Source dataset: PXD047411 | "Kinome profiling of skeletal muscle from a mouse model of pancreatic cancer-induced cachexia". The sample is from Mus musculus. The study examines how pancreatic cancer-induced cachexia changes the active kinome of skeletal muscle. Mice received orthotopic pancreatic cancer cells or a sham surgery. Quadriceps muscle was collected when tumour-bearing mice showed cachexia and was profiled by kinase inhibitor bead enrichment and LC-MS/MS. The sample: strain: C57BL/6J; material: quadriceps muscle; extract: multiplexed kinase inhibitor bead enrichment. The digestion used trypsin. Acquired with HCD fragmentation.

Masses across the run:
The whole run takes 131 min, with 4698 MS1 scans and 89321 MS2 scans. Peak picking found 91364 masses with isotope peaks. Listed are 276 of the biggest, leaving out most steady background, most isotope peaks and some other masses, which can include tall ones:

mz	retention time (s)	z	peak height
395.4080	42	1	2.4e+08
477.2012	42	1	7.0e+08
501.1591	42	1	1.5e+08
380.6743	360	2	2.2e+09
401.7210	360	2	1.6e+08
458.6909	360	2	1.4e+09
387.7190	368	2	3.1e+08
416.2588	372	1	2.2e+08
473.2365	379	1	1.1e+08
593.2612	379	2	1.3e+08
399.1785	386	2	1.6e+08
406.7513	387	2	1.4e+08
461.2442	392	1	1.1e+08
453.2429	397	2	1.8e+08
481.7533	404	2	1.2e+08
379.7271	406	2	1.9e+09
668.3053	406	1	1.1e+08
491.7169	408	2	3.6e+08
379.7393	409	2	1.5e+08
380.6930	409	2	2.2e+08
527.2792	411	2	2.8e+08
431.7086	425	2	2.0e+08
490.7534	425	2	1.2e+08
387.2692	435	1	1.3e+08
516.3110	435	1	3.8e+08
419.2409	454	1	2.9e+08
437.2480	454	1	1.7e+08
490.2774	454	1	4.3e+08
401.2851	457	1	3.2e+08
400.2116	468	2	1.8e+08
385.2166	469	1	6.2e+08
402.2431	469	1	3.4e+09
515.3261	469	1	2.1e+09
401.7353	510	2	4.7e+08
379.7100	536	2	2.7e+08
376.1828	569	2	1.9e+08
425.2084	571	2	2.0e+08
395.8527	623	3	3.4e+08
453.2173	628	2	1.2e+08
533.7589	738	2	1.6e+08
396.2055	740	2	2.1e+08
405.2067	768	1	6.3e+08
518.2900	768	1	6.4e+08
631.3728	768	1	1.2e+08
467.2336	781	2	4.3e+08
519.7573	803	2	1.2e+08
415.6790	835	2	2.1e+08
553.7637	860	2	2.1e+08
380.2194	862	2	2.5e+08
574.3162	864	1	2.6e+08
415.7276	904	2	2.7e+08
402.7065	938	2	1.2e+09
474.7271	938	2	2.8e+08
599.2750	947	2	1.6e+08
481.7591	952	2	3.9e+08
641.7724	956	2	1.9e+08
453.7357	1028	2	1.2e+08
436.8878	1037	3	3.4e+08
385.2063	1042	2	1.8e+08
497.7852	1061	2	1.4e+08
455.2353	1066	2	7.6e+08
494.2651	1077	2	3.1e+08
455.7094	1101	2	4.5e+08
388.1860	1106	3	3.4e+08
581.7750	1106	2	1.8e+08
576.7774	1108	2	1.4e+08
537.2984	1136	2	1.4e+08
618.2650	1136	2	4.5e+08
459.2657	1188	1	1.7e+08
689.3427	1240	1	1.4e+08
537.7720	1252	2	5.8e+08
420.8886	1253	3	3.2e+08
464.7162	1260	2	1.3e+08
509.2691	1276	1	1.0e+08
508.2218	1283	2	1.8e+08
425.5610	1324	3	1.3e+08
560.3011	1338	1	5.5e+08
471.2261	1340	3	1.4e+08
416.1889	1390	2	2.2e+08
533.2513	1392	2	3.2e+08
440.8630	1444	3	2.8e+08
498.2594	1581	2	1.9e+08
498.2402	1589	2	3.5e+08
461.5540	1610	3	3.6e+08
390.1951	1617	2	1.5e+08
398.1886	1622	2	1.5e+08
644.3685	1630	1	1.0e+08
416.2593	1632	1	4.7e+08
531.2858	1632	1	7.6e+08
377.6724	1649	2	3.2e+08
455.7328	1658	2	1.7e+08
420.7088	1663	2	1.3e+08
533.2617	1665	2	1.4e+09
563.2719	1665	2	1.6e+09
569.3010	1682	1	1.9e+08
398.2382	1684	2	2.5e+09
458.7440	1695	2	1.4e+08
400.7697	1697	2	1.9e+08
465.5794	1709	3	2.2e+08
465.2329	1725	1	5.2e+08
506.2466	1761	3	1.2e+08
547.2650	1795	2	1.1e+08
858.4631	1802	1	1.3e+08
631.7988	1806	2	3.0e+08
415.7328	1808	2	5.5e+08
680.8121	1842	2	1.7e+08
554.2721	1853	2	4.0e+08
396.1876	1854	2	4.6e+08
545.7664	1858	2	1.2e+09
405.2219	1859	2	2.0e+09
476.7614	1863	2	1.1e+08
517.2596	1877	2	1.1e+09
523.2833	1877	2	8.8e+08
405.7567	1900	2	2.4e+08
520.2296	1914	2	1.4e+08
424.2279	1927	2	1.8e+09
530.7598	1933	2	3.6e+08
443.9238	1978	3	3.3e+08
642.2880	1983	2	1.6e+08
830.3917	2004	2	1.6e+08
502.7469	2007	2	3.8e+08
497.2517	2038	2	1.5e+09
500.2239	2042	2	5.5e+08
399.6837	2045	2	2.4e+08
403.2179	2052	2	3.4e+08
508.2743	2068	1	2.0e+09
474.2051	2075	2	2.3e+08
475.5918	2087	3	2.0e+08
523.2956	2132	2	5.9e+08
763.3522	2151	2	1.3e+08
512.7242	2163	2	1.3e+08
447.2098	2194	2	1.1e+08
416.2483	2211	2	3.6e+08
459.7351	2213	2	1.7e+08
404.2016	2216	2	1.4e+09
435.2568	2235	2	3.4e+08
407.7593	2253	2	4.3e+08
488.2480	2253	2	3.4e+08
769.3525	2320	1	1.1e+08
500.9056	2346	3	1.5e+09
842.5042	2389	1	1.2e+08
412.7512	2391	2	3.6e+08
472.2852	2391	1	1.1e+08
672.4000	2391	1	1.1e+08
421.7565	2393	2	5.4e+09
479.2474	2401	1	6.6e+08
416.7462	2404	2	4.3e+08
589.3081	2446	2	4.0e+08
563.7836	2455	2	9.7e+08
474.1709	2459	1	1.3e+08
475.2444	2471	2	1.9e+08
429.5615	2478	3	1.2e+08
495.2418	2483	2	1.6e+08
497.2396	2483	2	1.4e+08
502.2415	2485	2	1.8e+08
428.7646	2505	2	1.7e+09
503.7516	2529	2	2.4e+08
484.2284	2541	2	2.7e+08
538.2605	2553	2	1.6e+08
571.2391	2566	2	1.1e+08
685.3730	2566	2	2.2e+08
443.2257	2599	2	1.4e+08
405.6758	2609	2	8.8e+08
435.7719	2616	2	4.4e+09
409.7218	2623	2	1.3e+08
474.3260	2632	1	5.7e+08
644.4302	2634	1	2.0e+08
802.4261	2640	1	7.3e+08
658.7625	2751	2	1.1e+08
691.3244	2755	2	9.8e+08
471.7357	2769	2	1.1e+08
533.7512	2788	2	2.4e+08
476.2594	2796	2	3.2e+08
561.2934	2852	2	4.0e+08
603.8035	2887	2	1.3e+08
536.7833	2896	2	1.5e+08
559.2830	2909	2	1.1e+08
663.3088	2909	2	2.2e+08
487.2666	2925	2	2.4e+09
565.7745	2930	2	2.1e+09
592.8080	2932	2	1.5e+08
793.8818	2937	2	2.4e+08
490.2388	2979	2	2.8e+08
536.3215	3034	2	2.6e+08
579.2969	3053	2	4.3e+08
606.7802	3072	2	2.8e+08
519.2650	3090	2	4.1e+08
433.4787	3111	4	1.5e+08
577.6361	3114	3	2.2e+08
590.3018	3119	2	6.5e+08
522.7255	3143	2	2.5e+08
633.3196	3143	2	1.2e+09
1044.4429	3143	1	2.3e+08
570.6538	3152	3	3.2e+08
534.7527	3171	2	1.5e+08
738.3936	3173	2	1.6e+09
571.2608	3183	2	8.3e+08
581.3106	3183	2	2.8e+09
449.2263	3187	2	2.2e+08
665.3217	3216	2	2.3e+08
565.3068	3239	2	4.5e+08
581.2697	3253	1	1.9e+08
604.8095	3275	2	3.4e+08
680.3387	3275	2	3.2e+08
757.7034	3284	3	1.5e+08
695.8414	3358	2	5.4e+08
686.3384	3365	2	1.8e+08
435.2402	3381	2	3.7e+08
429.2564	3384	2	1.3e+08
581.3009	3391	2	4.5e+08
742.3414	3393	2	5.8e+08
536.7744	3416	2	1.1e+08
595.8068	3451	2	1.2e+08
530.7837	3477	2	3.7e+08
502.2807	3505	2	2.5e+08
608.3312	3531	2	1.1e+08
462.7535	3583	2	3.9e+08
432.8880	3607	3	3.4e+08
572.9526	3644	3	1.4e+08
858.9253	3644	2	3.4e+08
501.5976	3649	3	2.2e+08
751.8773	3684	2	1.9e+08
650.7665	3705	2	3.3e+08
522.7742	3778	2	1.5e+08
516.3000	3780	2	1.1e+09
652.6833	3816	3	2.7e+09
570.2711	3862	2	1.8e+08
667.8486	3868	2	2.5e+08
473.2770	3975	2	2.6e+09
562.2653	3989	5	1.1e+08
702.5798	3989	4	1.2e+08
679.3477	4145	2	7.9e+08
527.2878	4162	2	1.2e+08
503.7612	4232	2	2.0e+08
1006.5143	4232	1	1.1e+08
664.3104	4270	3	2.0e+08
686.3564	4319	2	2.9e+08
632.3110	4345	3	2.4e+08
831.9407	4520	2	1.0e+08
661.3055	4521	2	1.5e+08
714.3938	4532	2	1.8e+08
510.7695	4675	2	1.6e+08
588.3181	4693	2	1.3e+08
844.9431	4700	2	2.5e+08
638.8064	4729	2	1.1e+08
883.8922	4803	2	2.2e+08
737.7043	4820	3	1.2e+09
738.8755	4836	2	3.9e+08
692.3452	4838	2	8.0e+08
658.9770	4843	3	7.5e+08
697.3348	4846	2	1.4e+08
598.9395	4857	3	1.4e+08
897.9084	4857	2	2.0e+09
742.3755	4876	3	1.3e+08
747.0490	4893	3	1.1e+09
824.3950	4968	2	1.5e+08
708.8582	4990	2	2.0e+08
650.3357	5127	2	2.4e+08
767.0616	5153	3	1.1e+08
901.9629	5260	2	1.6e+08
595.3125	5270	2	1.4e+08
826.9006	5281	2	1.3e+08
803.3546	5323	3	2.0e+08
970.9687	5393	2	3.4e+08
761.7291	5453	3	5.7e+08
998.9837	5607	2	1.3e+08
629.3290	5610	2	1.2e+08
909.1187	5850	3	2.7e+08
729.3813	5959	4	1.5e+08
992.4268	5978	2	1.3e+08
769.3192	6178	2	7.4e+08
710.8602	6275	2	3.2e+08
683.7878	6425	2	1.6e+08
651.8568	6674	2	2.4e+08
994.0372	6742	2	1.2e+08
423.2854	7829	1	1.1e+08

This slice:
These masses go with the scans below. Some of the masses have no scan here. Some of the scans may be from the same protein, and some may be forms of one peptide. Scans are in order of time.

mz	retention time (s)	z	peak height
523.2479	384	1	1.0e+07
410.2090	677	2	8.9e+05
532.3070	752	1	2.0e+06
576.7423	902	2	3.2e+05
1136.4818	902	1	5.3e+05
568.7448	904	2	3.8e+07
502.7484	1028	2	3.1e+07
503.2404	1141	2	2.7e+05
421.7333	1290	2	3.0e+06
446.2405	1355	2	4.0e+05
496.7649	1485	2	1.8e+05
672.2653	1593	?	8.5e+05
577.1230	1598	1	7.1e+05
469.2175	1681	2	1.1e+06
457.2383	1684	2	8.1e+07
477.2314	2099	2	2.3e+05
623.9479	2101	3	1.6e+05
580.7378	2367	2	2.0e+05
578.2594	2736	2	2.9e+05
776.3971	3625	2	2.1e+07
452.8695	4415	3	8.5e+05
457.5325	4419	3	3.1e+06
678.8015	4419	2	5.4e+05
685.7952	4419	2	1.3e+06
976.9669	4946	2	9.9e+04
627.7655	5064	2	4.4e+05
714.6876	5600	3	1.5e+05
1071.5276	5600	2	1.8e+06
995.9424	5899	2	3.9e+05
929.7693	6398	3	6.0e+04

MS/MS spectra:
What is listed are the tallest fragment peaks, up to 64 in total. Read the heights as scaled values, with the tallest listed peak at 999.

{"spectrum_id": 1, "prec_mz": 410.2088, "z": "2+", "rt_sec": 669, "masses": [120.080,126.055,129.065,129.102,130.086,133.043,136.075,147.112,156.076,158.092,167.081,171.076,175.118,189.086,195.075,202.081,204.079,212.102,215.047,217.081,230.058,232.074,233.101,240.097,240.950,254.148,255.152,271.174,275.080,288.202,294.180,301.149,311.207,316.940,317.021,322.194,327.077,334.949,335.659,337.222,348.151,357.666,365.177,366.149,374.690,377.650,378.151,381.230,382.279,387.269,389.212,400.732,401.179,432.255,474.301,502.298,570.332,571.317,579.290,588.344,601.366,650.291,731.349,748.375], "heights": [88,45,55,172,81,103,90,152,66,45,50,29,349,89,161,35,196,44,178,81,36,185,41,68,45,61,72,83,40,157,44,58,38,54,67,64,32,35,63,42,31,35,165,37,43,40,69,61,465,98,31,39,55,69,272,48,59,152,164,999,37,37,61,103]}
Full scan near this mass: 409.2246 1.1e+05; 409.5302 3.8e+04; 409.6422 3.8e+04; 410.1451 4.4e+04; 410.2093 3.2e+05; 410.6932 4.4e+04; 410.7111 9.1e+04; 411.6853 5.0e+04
Peptide candidates:
- AC[Carbamidomethyl]NSVIR	confident
Protein: Sarcoplasmic/endoplasmic reticulum calcium ATPase 1 (Atp2a1, Q8R429)
Fragment ions: [(133.043, "immonium C(cam)"), (158.092, "y1-NH3"), (175.118, "y1"), (202.081, "NS internal"), (204.079, "a2"), (232.074, "b2"), (271.174, "y2-NH3"), (275.080, "C[Carbamidomethyl]N internal"), (288.202, "y2"), (301.149, "NSV internal"), (374.690, "y6++"), (387.269, "y3"), (474.301, "y4"), (570.332, "y5-H2O"), (571.317, "y5-NH3"), (588.344, "y5"), (731.349, "y6-NH3"), (748.375, "y6")]

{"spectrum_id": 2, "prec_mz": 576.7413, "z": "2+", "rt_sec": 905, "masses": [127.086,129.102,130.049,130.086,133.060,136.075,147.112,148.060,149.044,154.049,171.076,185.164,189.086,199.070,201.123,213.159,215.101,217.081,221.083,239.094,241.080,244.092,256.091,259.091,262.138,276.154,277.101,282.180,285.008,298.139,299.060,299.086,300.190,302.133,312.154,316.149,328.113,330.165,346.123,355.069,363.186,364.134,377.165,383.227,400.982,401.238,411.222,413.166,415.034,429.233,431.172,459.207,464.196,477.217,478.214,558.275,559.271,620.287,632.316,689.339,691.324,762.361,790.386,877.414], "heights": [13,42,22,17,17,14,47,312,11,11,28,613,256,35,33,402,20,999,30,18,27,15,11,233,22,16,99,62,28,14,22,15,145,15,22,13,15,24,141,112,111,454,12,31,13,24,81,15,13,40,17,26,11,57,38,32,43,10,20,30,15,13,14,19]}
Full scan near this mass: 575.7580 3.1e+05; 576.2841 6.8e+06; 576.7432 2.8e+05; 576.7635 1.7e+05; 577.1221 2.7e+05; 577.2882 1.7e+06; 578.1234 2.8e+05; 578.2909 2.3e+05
Peptide candidates:
- DQM[Oxidation]AATEQDK	probable
Protein: Sarcoplasmic/endoplasmic reticulum calcium ATPase 1 (Atp2a1, Q8R429)
Fragment ions: [(129.102, "y1-H2O"), (130.086, "y1-NH3"), (147.112, "y1"), (244.092, "b2"), (262.138, "y2"), (302.133, "y5-NH3++"), (620.287, "y5"), (691.324, "y6"), (762.361, "y7")]
Likely co-fragmented peptide: GSESTGPVTC[Carbamidomethyl]R, charge 2, m/z 575.76; its peaks: y5 632.316, y6 689.339, y7 790.386, y8 877.414

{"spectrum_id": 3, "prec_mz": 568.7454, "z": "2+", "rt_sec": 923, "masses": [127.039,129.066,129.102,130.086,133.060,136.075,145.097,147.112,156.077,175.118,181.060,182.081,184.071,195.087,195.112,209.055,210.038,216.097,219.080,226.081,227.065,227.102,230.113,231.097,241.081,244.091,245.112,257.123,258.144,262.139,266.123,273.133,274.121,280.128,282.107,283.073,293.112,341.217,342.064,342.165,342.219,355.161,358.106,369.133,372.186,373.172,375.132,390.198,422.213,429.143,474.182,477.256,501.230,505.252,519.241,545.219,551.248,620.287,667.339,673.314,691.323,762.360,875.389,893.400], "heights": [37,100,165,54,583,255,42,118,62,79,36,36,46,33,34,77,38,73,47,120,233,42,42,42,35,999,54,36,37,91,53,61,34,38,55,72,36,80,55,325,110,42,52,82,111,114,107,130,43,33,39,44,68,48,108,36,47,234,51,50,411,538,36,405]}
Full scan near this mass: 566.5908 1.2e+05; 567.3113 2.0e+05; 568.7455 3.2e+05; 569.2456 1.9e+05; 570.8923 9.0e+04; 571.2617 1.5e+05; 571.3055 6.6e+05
Relative to scan 2, this peptide measures about 15.99 Da lighter. Recurring here: scan 2's b2, y1, y2, y5, y6 and y7.
Peptide candidates:
- DQMAATEQDK	confident
Protein: Sarcoplasmic/endoplasmic reticulum calcium ATPase 1 (Atp2a1, Q8R429)
Fragment ions: [(129.102, "y1-H2O"), (130.086, "y1-NH3"), (147.112, "y1"), (216.097, "a2"), (226.081, "b2-H2O"), (227.065, "b2-NH3"), (231.097, "TE internal"), (244.091, "b2"), (245.112, "y2-NH3"), (262.139, "y2"), (274.121, "MAA internal"), (358.106, "b3-NH3"), (372.186, "y3-H2O"), (373.172, "y3-NH3"), (375.132, "b3"), (390.198, "y3"), (429.143, "b4-NH3"), (474.182, "TEQD internal"), (501.230, "y4-H2O"), (519.241, "y4"), (620.287, "y5"), (673.314, "y6-H2O"), (691.323, "y6"), (762.360, "y7"), (875.389, "y8-H2O"), (893.400, "y8")]

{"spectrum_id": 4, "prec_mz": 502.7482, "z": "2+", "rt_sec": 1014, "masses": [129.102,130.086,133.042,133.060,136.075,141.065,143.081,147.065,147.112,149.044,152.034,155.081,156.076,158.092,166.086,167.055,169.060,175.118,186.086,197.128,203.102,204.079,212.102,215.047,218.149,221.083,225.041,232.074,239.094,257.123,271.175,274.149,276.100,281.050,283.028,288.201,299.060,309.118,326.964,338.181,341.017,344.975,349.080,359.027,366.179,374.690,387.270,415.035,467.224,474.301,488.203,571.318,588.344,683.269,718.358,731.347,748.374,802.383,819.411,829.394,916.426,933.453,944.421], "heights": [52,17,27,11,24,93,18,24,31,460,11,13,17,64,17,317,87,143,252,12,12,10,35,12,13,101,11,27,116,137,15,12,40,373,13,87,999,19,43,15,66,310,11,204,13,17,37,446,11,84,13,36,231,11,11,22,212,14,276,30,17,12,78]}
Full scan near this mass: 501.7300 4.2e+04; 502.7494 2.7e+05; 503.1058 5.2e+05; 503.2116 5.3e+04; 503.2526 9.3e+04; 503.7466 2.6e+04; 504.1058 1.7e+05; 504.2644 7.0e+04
Against scan 1, this peptide measures about 185.08 Da heavier. Shared peaks include that scan's y1, y2, y3, y4, y5, y6 and y6++.
Peptide candidates:
- ANAC[Carbamidomethyl]NSVIR	confident
Protein: Sarcoplasmic/endoplasmic reticulum calcium ATPase 1 (Atp2a1, Q8R429)
Fragment ions: [(133.042, "immonium C(cam)"), (158.092, "a2"), (169.060, "b2-NH3"), (175.118, "y1"), (186.086, "b2"), (257.123, "b3"), (271.175, "y2-NH3"), (288.201, "y2"), (366.179, "y6-NH3++"), (374.690, "y6++"), (387.270, "y3"), (474.301, "y4"), (571.318, "y5-NH3"), (588.344, "y5"), (731.347, "y6-NH3"), (748.374, "y6"), (802.383, "y7-NH3"), (819.411, "y7"), (916.426, "y8-NH3"), (933.453, "y8")]

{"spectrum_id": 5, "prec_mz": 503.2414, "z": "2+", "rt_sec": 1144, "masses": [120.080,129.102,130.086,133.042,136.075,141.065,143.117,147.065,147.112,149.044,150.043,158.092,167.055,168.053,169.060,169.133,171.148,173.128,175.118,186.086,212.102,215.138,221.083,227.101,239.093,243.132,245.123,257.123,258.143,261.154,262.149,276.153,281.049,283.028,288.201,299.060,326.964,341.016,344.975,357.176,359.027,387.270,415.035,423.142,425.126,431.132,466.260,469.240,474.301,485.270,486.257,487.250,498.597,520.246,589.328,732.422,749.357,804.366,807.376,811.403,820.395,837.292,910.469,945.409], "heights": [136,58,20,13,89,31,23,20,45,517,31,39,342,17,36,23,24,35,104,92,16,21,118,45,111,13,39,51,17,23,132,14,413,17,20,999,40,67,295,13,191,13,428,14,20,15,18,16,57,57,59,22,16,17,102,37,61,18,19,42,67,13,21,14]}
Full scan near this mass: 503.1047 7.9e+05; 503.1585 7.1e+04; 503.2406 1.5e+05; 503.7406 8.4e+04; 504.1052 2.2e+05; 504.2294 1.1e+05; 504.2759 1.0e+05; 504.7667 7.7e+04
Against scan 4, this peptide measures about 0.99 Da heavier. The peaks in common include scan 4's b2, b3, y1, y2, y3 and y4. Shifted by that mass: that scan's y5 to 589.328, y6 to 749.357, y7 to 820.395.
Peptide candidates:
- ANAC[Carbamidomethyl]N[Deamidated]SVIR	probable
Protein: Sarcoplasmic/endoplasmic reticulum calcium ATPase 1 (Atp2a1, Q8R429)
Fragment ions: [(133.042, "immonium C(cam)"), (158.092, "a2"), (169.060, "b2-NH3"), (175.118, "y1"), (186.086, "b2"), (257.123, "b3"), (288.201, "y2"), (387.270, "y3"), (474.301, "y4"), (589.328, "y5"), (749.357, "y6"), (820.395, "y7")]

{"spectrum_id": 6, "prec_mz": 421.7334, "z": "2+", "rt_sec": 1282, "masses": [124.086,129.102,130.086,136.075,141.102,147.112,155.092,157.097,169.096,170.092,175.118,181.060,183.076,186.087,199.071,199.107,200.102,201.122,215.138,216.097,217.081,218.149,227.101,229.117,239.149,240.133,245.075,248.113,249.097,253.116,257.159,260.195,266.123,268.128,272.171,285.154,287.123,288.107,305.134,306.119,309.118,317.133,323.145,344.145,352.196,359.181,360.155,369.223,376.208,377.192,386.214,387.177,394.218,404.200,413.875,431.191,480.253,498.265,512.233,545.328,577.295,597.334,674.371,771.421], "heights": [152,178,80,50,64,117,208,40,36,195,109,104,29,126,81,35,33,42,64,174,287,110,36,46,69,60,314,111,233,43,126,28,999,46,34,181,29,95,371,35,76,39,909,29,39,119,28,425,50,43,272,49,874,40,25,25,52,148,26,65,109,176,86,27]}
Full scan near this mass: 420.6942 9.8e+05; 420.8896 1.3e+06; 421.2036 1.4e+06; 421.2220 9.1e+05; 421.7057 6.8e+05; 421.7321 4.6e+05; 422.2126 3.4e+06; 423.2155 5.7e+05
Peptide candidates:
- APEGEVLK	likely
Protein: Sarcoplasmic/endoplasmic reticulum calcium ATPase 1 (Atp2a1, Q8R429), if the peptide is right
Fragment ions: [(129.102, "y1-H2O"), (130.086, "y1-NH3"), (141.102, "a2"), (147.112, "y1"), (169.096, "b2"), (260.195, "y2"), (386.214, "y7++"), (545.328, "y5"), (674.371, "y6"), (771.421, "y7")]

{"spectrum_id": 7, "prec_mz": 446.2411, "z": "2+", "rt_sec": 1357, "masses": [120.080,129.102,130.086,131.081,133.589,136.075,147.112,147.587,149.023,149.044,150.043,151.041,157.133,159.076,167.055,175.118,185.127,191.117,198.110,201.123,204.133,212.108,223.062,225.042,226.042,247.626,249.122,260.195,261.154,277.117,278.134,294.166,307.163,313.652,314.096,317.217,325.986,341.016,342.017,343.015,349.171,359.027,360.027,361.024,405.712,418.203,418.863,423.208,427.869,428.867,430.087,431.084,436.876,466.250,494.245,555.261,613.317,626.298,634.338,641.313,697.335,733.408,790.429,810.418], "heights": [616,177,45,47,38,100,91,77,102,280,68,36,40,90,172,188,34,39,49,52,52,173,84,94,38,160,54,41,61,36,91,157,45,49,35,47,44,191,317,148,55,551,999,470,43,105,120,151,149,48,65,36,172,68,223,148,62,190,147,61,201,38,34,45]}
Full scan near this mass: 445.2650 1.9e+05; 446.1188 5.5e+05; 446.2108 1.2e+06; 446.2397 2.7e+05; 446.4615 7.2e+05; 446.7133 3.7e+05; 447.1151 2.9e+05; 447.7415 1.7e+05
Peptide candidates:
- TGVSTEIGK	probable
Protein: Sarcoplasmic/endoplasmic reticulum calcium ATPase 1 (Atp2a1, Q8R429)
Fragment ions: [(129.102, "y1-H2O"), (130.086, "y1-NH3"), (131.081, "a2"), (147.112, "y1"), (159.076, "b2"), (204.133, "y2"), (317.217, "y3"), (634.338, "y6"), (733.408, "y7"), (790.429, "y8")]

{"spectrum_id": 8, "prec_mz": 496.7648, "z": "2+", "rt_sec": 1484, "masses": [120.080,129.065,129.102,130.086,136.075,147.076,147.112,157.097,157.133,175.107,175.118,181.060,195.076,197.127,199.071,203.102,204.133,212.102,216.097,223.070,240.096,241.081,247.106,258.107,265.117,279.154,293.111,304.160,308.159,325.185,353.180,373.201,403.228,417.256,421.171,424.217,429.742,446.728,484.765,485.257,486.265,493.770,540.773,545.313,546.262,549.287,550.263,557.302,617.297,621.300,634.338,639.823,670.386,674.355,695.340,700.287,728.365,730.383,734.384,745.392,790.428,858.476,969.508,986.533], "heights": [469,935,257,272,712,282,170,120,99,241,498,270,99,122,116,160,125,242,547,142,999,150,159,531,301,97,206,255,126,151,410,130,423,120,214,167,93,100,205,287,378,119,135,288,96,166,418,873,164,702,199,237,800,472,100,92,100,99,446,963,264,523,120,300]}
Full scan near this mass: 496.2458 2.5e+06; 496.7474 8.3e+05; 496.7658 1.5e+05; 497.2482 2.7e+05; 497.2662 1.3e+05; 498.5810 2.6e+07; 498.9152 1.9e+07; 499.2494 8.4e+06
Against scan 7, this peptide measures about 101.05 Da heavier. Recurring here: that scan's y1, y2, y6 and y8.
Peptide candidates:
- TTGVSTEIGK	likely
Protein: Sarcoplasmic/endoplasmic reticulum calcium ATPase 1 (Atp2a1, Q8R429), if the peptide is right
Fragment ions: [(129.102, "y1-H2O"), (130.086, "y1-NH3"), (147.112, "y1"), (175.107, "a2"), (203.102, "b2"), (204.133, "y2"), (634.338, "y6"), (790.428, "y8")]

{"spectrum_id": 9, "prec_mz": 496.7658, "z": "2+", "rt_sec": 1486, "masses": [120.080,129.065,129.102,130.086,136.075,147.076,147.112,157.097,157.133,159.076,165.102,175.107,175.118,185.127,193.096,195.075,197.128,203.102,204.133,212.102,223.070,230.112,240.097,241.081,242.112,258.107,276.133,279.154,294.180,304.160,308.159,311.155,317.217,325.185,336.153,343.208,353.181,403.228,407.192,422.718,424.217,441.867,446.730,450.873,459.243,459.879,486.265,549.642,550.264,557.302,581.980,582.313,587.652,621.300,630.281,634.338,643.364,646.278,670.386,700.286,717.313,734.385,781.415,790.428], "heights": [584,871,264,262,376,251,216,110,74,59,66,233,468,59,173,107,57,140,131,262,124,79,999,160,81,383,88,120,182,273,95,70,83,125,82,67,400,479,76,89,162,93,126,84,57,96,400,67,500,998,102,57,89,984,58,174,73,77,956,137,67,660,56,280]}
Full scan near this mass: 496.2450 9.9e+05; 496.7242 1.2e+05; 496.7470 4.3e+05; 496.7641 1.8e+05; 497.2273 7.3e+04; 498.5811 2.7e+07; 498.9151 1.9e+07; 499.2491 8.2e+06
Against scan 7, the neutral mass is about 101.05 Da heavier. Shared peaks include scan 7's y1, y2, y3, y6 and y8.
Peptide candidates:
- TTGVSTEIGK	probable
Protein: Sarcoplasmic/endoplasmic reticulum calcium ATPase 1 (Atp2a1, Q8R429)
Fragment ions: [(129.102, "y1-H2O"), (130.086, "y1-NH3"), (147.112, "y1"), (175.107, "a2"), (203.102, "b2"), (204.133, "y2"), (242.112, "b3-H2O"), (317.217, "y3"), (634.338, "y6"), (790.428, "y8")]

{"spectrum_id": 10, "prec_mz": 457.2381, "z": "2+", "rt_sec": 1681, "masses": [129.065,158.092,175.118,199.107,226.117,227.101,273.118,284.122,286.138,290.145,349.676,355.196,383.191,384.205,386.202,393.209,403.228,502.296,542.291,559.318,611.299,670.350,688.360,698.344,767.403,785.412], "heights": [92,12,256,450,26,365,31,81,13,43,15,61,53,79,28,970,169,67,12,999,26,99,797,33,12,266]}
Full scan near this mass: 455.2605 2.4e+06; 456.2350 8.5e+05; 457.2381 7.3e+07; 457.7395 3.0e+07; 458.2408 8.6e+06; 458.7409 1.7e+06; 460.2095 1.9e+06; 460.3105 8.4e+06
Peptide candidates:
- GAPEGVIDR	confident
Protein: Sarcoplasmic/endoplasmic reticulum calcium ATPase 1 (Atp2a1, Q8R429) (or a close relative)
Fragment ions: [(129.065, "b2"), (158.092, "y1-NH3"), (175.118, "y1"), (199.107, "PE-CO internal"), (226.117, "b3"), (227.101, "PE internal"), (273.118, "y2-NH3"), (284.122, "PEG internal"), (286.138, "EGV internal"), (290.145, "y2"), (383.191, "PEGV internal"), (384.205, "y7-H2O++"), (386.202, "y3-NH3"), (393.209, "y7++"), (403.228, "y3"), (502.296, "y4"), (542.291, "y5-NH3"), (559.318, "y5"), (611.299, "PEGVID internal"), (670.350, "y6-H2O"), (688.360, "y6"), (767.403, "y7-H2O"), (785.412, "y7")]

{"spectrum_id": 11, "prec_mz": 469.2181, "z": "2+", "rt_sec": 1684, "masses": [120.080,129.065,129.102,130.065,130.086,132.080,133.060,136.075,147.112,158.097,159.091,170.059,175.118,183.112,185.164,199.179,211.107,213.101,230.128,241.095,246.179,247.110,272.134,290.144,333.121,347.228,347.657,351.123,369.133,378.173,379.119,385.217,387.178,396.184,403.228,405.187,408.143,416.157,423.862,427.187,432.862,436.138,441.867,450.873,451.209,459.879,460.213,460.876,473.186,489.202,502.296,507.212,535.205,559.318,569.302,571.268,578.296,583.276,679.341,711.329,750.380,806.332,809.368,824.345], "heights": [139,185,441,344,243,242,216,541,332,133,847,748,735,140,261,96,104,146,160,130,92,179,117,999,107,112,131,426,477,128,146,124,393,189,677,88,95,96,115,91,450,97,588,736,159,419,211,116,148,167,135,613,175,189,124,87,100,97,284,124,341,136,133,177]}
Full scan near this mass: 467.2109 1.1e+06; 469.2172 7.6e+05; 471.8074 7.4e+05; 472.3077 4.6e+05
Relative to scan 10, this peptide measures about 23.96 Da heavier. The peaks in common include that scan's b2, y1, y2, y3, y4 and y5. Shifted by that mass, divided by the ion's charge: that scan's y7 to 809.368, y7++ to 405.187.
Peptide candidates:
- GAPEGVIDR plus an aluminium ion in place of three protons (+23.958 Da), site not determined	probable
Protein: Sarcoplasmic/endoplasmic reticulum calcium ATPase 1 (Atp2a1, Q8R429) (or a close relative)
Fragment ions: [(129.065, "b2"), (175.118, "y1"), (272.134, "y2-H2O"), (290.144, "y2"), (347.657, "y6-H2O++"), (351.123, "a4"), (379.119, "b4"), (385.217, "y3-H2O"), (396.184, "y7-H2O++"), (403.228, "y3"), (405.187, "y7++"), (408.143, "a5"), (436.138, "b5"), (460.213, "precursor-H2O++"), (502.296, "y4"), (507.212, "a6"), (535.205, "b6"), (559.318, "y5"), (809.368, "y7")]

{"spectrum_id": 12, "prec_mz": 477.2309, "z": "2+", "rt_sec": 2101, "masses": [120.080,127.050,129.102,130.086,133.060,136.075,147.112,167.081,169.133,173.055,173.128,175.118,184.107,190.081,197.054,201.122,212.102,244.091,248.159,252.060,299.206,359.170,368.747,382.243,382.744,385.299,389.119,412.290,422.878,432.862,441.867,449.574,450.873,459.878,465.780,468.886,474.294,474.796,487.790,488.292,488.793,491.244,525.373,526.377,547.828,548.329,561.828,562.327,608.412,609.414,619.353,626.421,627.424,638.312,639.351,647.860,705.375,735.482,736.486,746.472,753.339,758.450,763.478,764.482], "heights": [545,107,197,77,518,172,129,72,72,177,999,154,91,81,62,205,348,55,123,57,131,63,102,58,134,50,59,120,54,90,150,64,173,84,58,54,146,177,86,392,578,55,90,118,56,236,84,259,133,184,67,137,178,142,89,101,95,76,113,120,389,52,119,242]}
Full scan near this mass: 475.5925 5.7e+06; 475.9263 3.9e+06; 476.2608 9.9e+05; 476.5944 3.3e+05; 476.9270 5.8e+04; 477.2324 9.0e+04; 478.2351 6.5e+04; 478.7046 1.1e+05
Peptide candidates:
- SLDFNETK	probable
Protein: Sarcoplasmic/endoplasmic reticulum calcium ATPase 1 (Atp2a1, Q8R429)
Fragment ions: [(120.080, "immonium F"), (129.102, "y1-H2O"), (130.086, "y1-NH3"), (147.112, "y1"), (173.128, "a2"), (201.122, "b2"), (248.159, "y2"), (491.244, "y4"), (638.312, "y5"), (753.339, "y6")]

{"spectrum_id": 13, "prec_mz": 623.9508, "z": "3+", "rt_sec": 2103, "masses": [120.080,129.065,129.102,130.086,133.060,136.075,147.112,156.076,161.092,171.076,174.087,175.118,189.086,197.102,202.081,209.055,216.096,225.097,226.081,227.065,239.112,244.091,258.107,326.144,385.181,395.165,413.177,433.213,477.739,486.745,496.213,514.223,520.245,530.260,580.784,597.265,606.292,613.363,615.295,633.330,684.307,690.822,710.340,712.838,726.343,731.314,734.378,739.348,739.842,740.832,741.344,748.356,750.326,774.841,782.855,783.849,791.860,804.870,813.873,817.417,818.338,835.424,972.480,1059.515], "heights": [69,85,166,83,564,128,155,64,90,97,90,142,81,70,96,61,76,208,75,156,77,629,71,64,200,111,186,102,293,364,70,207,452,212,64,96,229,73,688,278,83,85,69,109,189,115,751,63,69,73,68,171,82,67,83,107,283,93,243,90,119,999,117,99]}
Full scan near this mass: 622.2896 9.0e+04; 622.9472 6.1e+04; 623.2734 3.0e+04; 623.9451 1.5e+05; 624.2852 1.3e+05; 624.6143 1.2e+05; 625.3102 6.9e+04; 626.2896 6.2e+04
Peptide candidates:
- DQMAATEQDKTPLQQK with a potassium ion in place of a proton (+37.956 Da); the site is not settled	possible
Protein: Sarcoplasmic/endoplasmic reticulum calcium ATPase 1 (Atp2a1, Q8R429), if the peptide is right
Fragment ions: [(129.102, "y1-H2O"), (130.086, "y1-NH3"), (147.112, "y1"), (216.096, "a2"), (226.081, "b2-H2O"), (227.065, "b2-NH3"), (244.091, "b2"), (613.363, "y5"), (712.838, "y12++"), (739.348, "y13-H2O++"), (739.842, "y13-NH3++"), (748.356, "y13++"), (804.870, "y14-H2O++"), (813.873, "y14++")]

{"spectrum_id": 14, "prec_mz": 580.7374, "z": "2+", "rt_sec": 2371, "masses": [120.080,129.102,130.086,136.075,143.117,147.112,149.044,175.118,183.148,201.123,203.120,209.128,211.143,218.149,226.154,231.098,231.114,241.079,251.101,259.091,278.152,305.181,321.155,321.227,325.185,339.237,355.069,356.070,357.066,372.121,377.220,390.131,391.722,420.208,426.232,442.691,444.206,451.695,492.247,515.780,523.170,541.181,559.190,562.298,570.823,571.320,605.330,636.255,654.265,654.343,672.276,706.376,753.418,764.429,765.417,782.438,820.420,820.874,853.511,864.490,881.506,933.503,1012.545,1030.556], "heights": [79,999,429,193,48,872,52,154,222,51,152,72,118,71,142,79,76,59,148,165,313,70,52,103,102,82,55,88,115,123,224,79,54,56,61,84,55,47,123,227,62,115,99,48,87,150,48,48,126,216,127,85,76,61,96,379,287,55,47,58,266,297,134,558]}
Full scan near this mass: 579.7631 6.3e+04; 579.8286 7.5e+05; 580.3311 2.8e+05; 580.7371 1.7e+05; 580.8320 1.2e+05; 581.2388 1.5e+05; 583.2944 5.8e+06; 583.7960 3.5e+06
Peptide candidates:
- EEMVLDDSAK and an aluminium ion in place of three protons (+23.958 Da), position not fixed by the fragments	probable
Protein: Sarcoplasmic/endoplasmic reticulum calcium ATPase 1 (Atp2a1, Q8R429)
Fragment ions: [(129.102, "y1-H2O"), (130.086, "y1-NH3"), (147.112, "y1"), (201.123, "y2-NH3"), (218.149, "y2"), (231.098, "a2"), (241.079, "b2-H2O"), (259.091, "b2"), (305.181, "y3"), (372.121, "b3-H2O"), (390.131, "b3"), (420.208, "y4"), (442.691, "y8-H2O++"), (451.695, "y8++"), (541.181, "y5-H2O"), (559.190, "y5"), (654.265, "y6-H2O"), (672.276, "y6")]

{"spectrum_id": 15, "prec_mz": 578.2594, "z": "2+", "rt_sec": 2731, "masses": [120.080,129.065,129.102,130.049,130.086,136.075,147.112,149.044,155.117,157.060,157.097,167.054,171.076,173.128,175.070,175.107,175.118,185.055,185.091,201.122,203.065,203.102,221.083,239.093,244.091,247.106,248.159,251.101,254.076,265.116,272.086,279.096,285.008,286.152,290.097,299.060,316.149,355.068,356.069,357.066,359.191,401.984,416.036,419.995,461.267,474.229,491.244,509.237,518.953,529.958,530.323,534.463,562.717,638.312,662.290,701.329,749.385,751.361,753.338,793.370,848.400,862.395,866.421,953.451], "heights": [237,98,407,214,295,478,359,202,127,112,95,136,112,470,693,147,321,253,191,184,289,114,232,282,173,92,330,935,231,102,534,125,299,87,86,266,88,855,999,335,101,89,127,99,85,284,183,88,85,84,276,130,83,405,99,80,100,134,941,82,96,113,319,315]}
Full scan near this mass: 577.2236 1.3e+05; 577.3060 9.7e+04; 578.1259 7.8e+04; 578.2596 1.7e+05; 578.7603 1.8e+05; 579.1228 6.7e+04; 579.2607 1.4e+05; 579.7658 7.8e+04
Against scan 12, this peptide measures about 202.06 Da heavier. Recurring here: scan 12's y1, y2, y4, y5 and y6.
Peptide candidates:
- DSSLDFNETK	confident
Protein: Sarcoplasmic/endoplasmic reticulum calcium ATPase 1 (Atp2a1, Q8R429)
Fragment ions: [(120.080, "immonium F"), (129.102, "y1-H2O"), (130.086, "y1-NH3"), (147.112, "y1"), (175.070, "a2"), (185.055, "b2-H2O"), (203.065, "b2"), (248.159, "y2"), (272.086, "b3-H2O"), (290.097, "b3"), (316.149, "SLD internal"), (359.191, "y3-H2O"), (491.244, "y4"), (638.312, "y5"), (753.338, "y6"), (866.421, "y7"), (953.451, "y8")]

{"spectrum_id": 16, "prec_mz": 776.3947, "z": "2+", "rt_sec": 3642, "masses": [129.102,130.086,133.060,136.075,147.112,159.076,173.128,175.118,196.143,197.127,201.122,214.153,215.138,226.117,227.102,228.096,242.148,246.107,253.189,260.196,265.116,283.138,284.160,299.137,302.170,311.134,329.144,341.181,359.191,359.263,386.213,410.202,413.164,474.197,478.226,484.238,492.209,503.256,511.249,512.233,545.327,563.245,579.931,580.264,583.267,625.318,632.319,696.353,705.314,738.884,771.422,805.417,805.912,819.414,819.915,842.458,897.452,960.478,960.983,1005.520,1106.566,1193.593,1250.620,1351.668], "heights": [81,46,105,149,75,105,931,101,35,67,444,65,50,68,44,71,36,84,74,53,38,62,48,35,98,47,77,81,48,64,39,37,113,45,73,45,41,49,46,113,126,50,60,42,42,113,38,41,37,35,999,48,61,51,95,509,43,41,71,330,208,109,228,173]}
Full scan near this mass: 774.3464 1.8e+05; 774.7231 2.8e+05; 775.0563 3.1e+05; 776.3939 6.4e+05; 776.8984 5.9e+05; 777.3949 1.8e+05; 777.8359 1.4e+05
Peptide candidates:
- SITGSTYAPEGEVLK	confident
Protein: Sarcoplasmic/endoplasmic reticulum calcium ATPase 1 (Atp2a1, Q8R429)
Fragment ions: [(129.102, "y1-H2O"), (130.086, "y1-NH3"), (136.075, "immonium Y"), (147.112, "y1"), (159.076, "TG internal"), (173.128, "a2"), (197.127, "IT-H2O internal"), (201.122, "b2"), (215.138, "IT internal"), (227.102, "PE internal"), (228.096, "TGS-H2O internal"), (246.107, "TGS internal"), (260.196, "y2"), (265.116, "TY internal"), (284.160, "b3-H2O"), (302.170, "b3"), (341.181, "b4-H2O"), (359.191, "b4"), (359.263, "y3"), (386.213, "y7++"), (413.164, "PEGE internal"), (512.233, "PEGEV internal"), (545.327, "y5"), (625.318, "PEGEVL internal"), (771.422, "y7"), (842.458, "y8"), (1005.520, "y9"), (1106.566, "y10"), (1193.593, "y11"), (1250.620, "y12"), (1351.668, "y13")]

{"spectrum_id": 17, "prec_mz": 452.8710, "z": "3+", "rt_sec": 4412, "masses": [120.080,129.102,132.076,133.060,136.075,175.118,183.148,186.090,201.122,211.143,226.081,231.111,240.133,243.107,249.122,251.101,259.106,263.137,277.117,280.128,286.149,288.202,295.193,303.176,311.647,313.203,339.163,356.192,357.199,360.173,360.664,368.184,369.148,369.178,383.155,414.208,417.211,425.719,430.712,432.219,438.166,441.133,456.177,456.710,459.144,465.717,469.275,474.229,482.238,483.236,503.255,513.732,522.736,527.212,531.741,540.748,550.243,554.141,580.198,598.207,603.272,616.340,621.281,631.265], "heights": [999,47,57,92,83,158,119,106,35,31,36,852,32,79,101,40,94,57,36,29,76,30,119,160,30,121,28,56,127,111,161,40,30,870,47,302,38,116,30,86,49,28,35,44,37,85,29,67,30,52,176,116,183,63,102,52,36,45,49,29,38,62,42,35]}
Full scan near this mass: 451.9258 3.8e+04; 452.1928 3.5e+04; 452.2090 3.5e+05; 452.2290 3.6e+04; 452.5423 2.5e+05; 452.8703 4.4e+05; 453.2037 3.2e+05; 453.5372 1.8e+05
Peptide candidates:
- EFDDLPLAEQR, carrying an aluminium ion in place of three protons (+23.958 Da) at an undetermined site	probable
Protein: Sarcoplasmic/endoplasmic reticulum calcium ATPase 1 (Atp2a1, Q8R429)
Fragment ions: [(120.080, "immonium F"), (175.118, "y1"), (249.122, "a2"), (259.106, "b2-H2O"), (277.117, "b2"), (286.149, "y2-NH3"), (303.176, "y2"), (357.199, "y6++"), (414.208, "y3-H2O"), (432.219, "y3"), (474.229, "y8-H2O++"), (483.236, "y8++"), (503.255, "y4"), (531.741, "y9-H2O++"), (540.748, "y9++"), (616.340, "y5")]

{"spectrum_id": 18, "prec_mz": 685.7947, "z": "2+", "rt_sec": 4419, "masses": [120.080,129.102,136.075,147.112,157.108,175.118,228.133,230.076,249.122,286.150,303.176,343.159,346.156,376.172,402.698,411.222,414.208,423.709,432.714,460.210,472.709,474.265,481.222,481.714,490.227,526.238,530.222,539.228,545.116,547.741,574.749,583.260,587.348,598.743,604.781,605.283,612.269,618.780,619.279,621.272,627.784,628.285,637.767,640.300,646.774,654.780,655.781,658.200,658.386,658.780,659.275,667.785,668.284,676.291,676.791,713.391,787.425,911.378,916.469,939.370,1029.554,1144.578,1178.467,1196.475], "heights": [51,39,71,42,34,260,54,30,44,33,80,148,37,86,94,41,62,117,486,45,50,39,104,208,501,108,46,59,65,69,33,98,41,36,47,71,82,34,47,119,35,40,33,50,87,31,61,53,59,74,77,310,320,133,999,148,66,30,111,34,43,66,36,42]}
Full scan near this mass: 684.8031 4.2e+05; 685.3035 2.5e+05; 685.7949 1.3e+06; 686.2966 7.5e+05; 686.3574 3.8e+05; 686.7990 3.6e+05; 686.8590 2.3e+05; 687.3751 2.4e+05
Compared with scan 17, this peptide measures about 13.98 Da heavier. The peaks in common include that scan's y1 and y2. Moved by the same mass, divided by the ion's charge: that scan's y9++ to 547.741.
Peptide candidates:
- EFDDLPLAEQR and a calcium ion in place of two protons (+37.947 Da), position not fixed by the fragments	probable
Protein: Sarcoplasmic/endoplasmic reticulum calcium ATPase 1 (Atp2a1, Q8R429)
Fragment ions: [(120.080, "immonium F"), (157.108, "y1-H2O"), (175.118, "y1"), (249.122, "a2"), (286.150, "y2-NH3"), (303.176, "y2"), (411.222, "PLAE internal"), (414.208, "y3-H2O"), (539.228, "y9-NH3++"), (545.116, "b4"), (547.741, "y9++"), (612.269, "y10-H2O++"), (621.272, "y10++"), (658.200, "b5"), (676.791, "precursor-H2O++"), (713.391, "y6"), (911.378, "a8"), (939.370, "b8"), (1178.467, "b10-H2O"), (1196.475, "b10")]

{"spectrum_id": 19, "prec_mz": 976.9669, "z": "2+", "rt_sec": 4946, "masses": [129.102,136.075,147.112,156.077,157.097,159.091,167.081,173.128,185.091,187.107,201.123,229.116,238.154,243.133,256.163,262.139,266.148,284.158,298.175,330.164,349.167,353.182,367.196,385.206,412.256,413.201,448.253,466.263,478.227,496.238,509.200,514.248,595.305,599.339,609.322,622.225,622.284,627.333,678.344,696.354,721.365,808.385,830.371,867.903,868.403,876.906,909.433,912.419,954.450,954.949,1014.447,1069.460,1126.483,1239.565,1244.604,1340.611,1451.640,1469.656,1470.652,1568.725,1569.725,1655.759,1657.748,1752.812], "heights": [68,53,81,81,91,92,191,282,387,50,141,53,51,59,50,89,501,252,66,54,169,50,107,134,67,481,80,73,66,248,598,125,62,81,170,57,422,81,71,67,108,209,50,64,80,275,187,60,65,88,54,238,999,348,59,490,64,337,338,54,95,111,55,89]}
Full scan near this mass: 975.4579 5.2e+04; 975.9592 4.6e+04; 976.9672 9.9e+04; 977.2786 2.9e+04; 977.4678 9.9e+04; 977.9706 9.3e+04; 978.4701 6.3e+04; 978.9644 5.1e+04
Peptide candidates:
- SLPSVETLGC[Carbamidomethyl]TSVIC[Carbamidomethyl]SDK	confident
Protein: Sarcoplasmic/endoplasmic reticulum calcium ATPase 1 (Atp2a1, Q8R429) (or a close relative)
Fragment ions: [(129.102, "y1-H2O"), (147.112, "y1"), (157.097, "PS-CO internal"), (167.081, "PS-H2O internal"), (173.128, "a2"), (185.091, "PS internal"), (187.107, "SV internal"), (201.123, "b2"), (229.116, "VE internal"), (262.139, "y2"), (266.148, "PSV-H2O internal"), (284.158, "PSV internal"), (298.175, "b3"), (330.164, "VET internal"), (349.167, "y3"), (367.196, "b4-H2O"), (385.206, "b4"), (413.201, "PSVE internal"), (466.263, "b5-H2O"), (509.200, "y4"), (514.248, "PSVET internal"), (595.305, "b6-H2O"), (622.284, "y5"), (627.333, "PSVETL internal"), (696.354, "b7-H2O"), (808.385, "y7"), (867.903, "y16-H2O++"), (868.403, "y16-NH3++"), (876.906, "y16++"), (909.433, "y8"), (1069.460, "y9"), (1126.483, "y10"), (1239.565, "y11"), (1340.611, "y12"), (1451.640, "y13-H2O"), (1469.656, "y13"), (1470.652, "y13 M+1"), (1568.725, "y14"), (1569.725, "y14 M+1"), (1655.759, "y15"), (1752.812, "y16")]

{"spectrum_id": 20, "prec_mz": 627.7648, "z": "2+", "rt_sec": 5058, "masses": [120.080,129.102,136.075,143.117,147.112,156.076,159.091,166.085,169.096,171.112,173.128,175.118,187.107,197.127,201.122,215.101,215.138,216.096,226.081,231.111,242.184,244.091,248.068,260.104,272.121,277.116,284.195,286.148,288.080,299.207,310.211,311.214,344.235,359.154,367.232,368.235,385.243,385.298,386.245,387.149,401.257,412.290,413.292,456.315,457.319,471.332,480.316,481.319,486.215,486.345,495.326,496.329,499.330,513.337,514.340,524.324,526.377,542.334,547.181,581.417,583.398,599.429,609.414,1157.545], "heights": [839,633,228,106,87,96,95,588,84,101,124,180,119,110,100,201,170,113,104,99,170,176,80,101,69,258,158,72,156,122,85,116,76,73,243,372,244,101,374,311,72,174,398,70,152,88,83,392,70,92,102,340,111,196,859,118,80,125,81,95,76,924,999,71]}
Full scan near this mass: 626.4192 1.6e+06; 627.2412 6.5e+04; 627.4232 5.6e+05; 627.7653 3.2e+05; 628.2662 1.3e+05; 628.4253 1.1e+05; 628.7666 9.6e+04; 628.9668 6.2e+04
Peptide candidates:
- VDGDVC[Carbamidomethyl]SLNEF	likely
Protein: Sarcoplasmic/endoplasmic reticulum calcium ATPase 1 (Atp2a1, Q8R429), if the peptide is right
Fragment ions: [(120.080, "immonium F"), (166.085, "y1"), (187.107, "a2"), (215.101, "b2"), (272.121, "b3"), (277.116, "y2-H2O"), (359.154, "a4"), (387.149, "b4"), (486.215, "b5")]

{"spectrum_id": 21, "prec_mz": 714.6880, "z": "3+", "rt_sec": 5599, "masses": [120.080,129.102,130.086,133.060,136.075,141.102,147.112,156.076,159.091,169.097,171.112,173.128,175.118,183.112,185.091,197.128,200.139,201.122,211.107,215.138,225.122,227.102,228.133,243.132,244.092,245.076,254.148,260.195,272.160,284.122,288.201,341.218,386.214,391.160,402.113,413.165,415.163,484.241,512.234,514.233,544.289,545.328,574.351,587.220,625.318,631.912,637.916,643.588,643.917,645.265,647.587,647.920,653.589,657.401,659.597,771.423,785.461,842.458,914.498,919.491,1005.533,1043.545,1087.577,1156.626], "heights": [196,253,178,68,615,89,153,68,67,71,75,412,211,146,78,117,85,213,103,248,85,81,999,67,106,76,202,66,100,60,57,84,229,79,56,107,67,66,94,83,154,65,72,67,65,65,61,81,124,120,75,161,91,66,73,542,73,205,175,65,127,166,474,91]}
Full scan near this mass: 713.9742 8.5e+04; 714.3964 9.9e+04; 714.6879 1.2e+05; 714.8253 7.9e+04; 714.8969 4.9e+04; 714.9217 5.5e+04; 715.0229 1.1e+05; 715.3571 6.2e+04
Against scan 16, this peptide measures about 590.27 Da heavier. Shared peaks include scan 16's b2, y1, y2, y5, y7, y7++ and y8.
Peptide candidates:
- SLNEFSITGSTYAPEGEVLK	probable
Protein: Sarcoplasmic/endoplasmic reticulum calcium ATPase 1 (Atp2a1, Q8R429)
Fragment ions: [(120.080, "immonium F"), (129.102, "y1-H2O"), (130.086, "y1-NH3"), (136.075, "immonium Y"), (147.112, "y1"), (173.128, "a2"), (183.112, "b2-H2O"), (201.122, "b2"), (254.148, "ITG-H2O internal"), (260.195, "y2"), (272.160, "ITG internal"), (284.122, "PEG internal"), (386.214, "y7++"), (391.160, "NEF internal"), (413.165, "PEGE internal"), (512.234, "PEGEV internal"), (545.328, "y5"), (625.318, "PEGEVL internal"), (771.423, "y7"), (842.458, "y8")]

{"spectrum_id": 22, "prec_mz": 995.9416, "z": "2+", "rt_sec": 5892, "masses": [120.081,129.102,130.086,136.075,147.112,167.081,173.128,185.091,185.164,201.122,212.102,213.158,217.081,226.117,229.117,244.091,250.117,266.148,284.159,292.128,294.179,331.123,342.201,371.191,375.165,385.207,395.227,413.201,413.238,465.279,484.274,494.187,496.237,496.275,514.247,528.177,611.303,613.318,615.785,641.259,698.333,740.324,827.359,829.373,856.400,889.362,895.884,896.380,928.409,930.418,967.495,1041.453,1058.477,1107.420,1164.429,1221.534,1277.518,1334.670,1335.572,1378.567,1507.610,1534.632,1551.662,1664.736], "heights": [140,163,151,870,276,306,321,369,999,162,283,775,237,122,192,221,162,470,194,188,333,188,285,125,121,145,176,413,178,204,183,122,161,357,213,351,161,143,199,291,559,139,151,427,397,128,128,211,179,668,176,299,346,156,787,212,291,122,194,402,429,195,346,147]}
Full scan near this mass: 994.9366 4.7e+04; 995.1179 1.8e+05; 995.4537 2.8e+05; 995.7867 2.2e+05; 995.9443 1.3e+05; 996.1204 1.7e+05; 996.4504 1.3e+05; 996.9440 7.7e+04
Peptide candidates:
- SLPSVETLGC[Carbamidomethyl]TSVIC[Carbamidomethyl]SDK plus a potassium ion in place of a proton (+37.956 Da), site not determined	possible
Protein: Sarcoplasmic/endoplasmic reticulum calcium ATPase 1 (Atp2a1, Q8R429) (or a close relative), if the peptide is right
Fragment ions: [(129.102, "y1-H2O"), (130.086, "y1-NH3"), (147.112, "y1"), (173.128, "a2"), (201.122, "b2"), (385.207, "b4"), (484.274, "b5"), (613.318, "b6"), (895.884, "y16++"), (896.380, "y16++ M+1"), (1107.420, "y9"), (1164.429, "y10"), (1277.518, "y11"), (1378.567, "y12"), (1507.610, "y13")]

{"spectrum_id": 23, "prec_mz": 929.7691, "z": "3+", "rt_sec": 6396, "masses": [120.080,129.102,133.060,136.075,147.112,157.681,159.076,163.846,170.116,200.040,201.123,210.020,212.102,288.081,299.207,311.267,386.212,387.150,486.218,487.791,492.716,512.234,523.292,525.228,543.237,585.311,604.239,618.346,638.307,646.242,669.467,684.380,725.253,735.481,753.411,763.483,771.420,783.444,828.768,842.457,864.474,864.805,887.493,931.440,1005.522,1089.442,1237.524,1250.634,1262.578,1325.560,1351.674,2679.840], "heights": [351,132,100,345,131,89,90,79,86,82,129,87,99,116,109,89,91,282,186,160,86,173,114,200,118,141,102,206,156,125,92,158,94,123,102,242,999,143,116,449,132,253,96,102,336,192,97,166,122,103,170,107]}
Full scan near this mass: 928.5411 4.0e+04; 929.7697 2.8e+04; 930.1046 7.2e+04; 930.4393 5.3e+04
Against scan 21, this peptide measures about 645.24 Da heavier. The peaks in common include that scan's y1, y7, y7++ and y8.
Peptide candidates:
- VDGDVC[Carbamidomethyl]SLNEFSITGSTYAPEGEVLK	probable
Protein: Sarcoplasmic/endoplasmic reticulum calcium ATPase 1 (Atp2a1, Q8R429)
Fragment ions: [(120.080, "immonium F"), (129.102, "y1-H2O"), (136.075, "immonium Y"), (147.112, "y1"), (159.076, "TG internal"), (201.123, "SL internal"), (288.081, "DGD internal"), (386.212, "y7++"), (387.150, "b4"), (486.218, "b5"), (512.234, "PEGEV internal"), (646.242, "b6"), (753.411, "y7-H2O"), (771.420, "y7"), (842.457, "y8"), (1005.522, "y9"), (1089.442, "b10"), (1250.634, "y12"), (1351.674, "y13")]

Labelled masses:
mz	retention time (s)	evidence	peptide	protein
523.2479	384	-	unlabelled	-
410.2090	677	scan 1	AC[Carbamidomethyl]NSVIR	Atp2a1
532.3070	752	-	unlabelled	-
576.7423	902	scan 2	DQM[Oxidation]AATEQDK	Atp2a1
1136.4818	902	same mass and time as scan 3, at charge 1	DQMAATEQDK	Atp2a1
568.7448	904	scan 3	DQMAATEQDK	Atp2a1
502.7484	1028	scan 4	ANAC[Carbamidomethyl]NSVIR	Atp2a1
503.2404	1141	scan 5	ANAC[Carbamidomethyl]N[Deamidated]SVIR	Atp2a1
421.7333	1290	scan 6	APEGEVLK (uncertain)	Atp2a1, if the peptide is right
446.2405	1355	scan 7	TGVSTEIGK	Atp2a1
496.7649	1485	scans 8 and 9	TTGVSTEIGK	Atp2a1
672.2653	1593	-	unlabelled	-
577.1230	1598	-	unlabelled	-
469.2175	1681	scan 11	GAPEGVIDR, carrying an aluminium ion in place of three protons (+23.958 Da) at an undetermined site	Atp2a1 (or a close relative)
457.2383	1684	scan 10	GAPEGVIDR	Atp2a1 (or a close relative)
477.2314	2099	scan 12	SLDFNETK	Atp2a1
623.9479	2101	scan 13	DQMAATEQDKTPLQQK with a potassium ion in place of a proton (+37.956 Da); the site is not settled (only a guess)	Atp2a1, if the peptide is right
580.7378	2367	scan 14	EEMVLDDSAK with an aluminium ion in place of three protons (+23.958 Da); the site is not settled	Atp2a1
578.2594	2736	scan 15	DSSLDFNETK	Atp2a1
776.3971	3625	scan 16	SITGSTYAPEGEVLK	Atp2a1
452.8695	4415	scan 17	EFDDLPLAEQR and an aluminium ion in place of three protons (+23.958 Da), position not fixed by the fragments	Atp2a1
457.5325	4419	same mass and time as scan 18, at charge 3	EFDDLPLAEQR + a calcium ion in place of two protons (+37.947 Da) (site open)	Atp2a1
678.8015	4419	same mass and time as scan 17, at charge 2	EFDDLPLAEQR with an aluminium ion in place of three protons (+23.958 Da) (unlocalised)	Atp2a1
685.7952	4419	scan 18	EFDDLPLAEQR + a calcium ion in place of two protons (+37.947 Da) (site open)	Atp2a1
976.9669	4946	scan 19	SLPSVETLGC[Carbamidomethyl]TSVIC[Carbamidomethyl]SDK	Atp2a1 (or a close relative)
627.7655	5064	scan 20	VDGDVC[Carbamidomethyl]SLNEF (uncertain)	Atp2a1, if the peptide is right
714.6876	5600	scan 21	SLNEFSITGSTYAPEGEVLK	Atp2a1
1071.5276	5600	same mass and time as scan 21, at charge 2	SLNEFSITGSTYAPEGEVLK	Atp2a1
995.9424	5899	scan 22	SLPSVETLGC[Carbamidomethyl]TSVIC[Carbamidomethyl]SDK and a potassium ion in place of a proton (+37.956 Da), position not fixed by the fragments (only a guess)	Atp2a1 (or a close relative), if the peptide is right
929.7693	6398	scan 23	VDGDVC[Carbamidomethyl]SLNEFSITGSTYAPEGEVLK	Atp2a1

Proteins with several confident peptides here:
- Scans 1, 2, 3, 4, 5, 7, 9, 10, 11, 12, 14, 15, 16, 17, 18, 19, 21 and 23: 14 peptides of Sarcoplasmic/endoplasmic reticulum calcium ATPase 1 (Atp2a1, Q8R429). These scans cover residues 225-234, 237-246, 335-352, 372-397, 422-431, 468-476, 516-524, 574-583 and 657-667 of its 994 residues. 2 of the peptides could also come from a close relative. Scans 6, 8, 13, 20 and 22 may belong here too.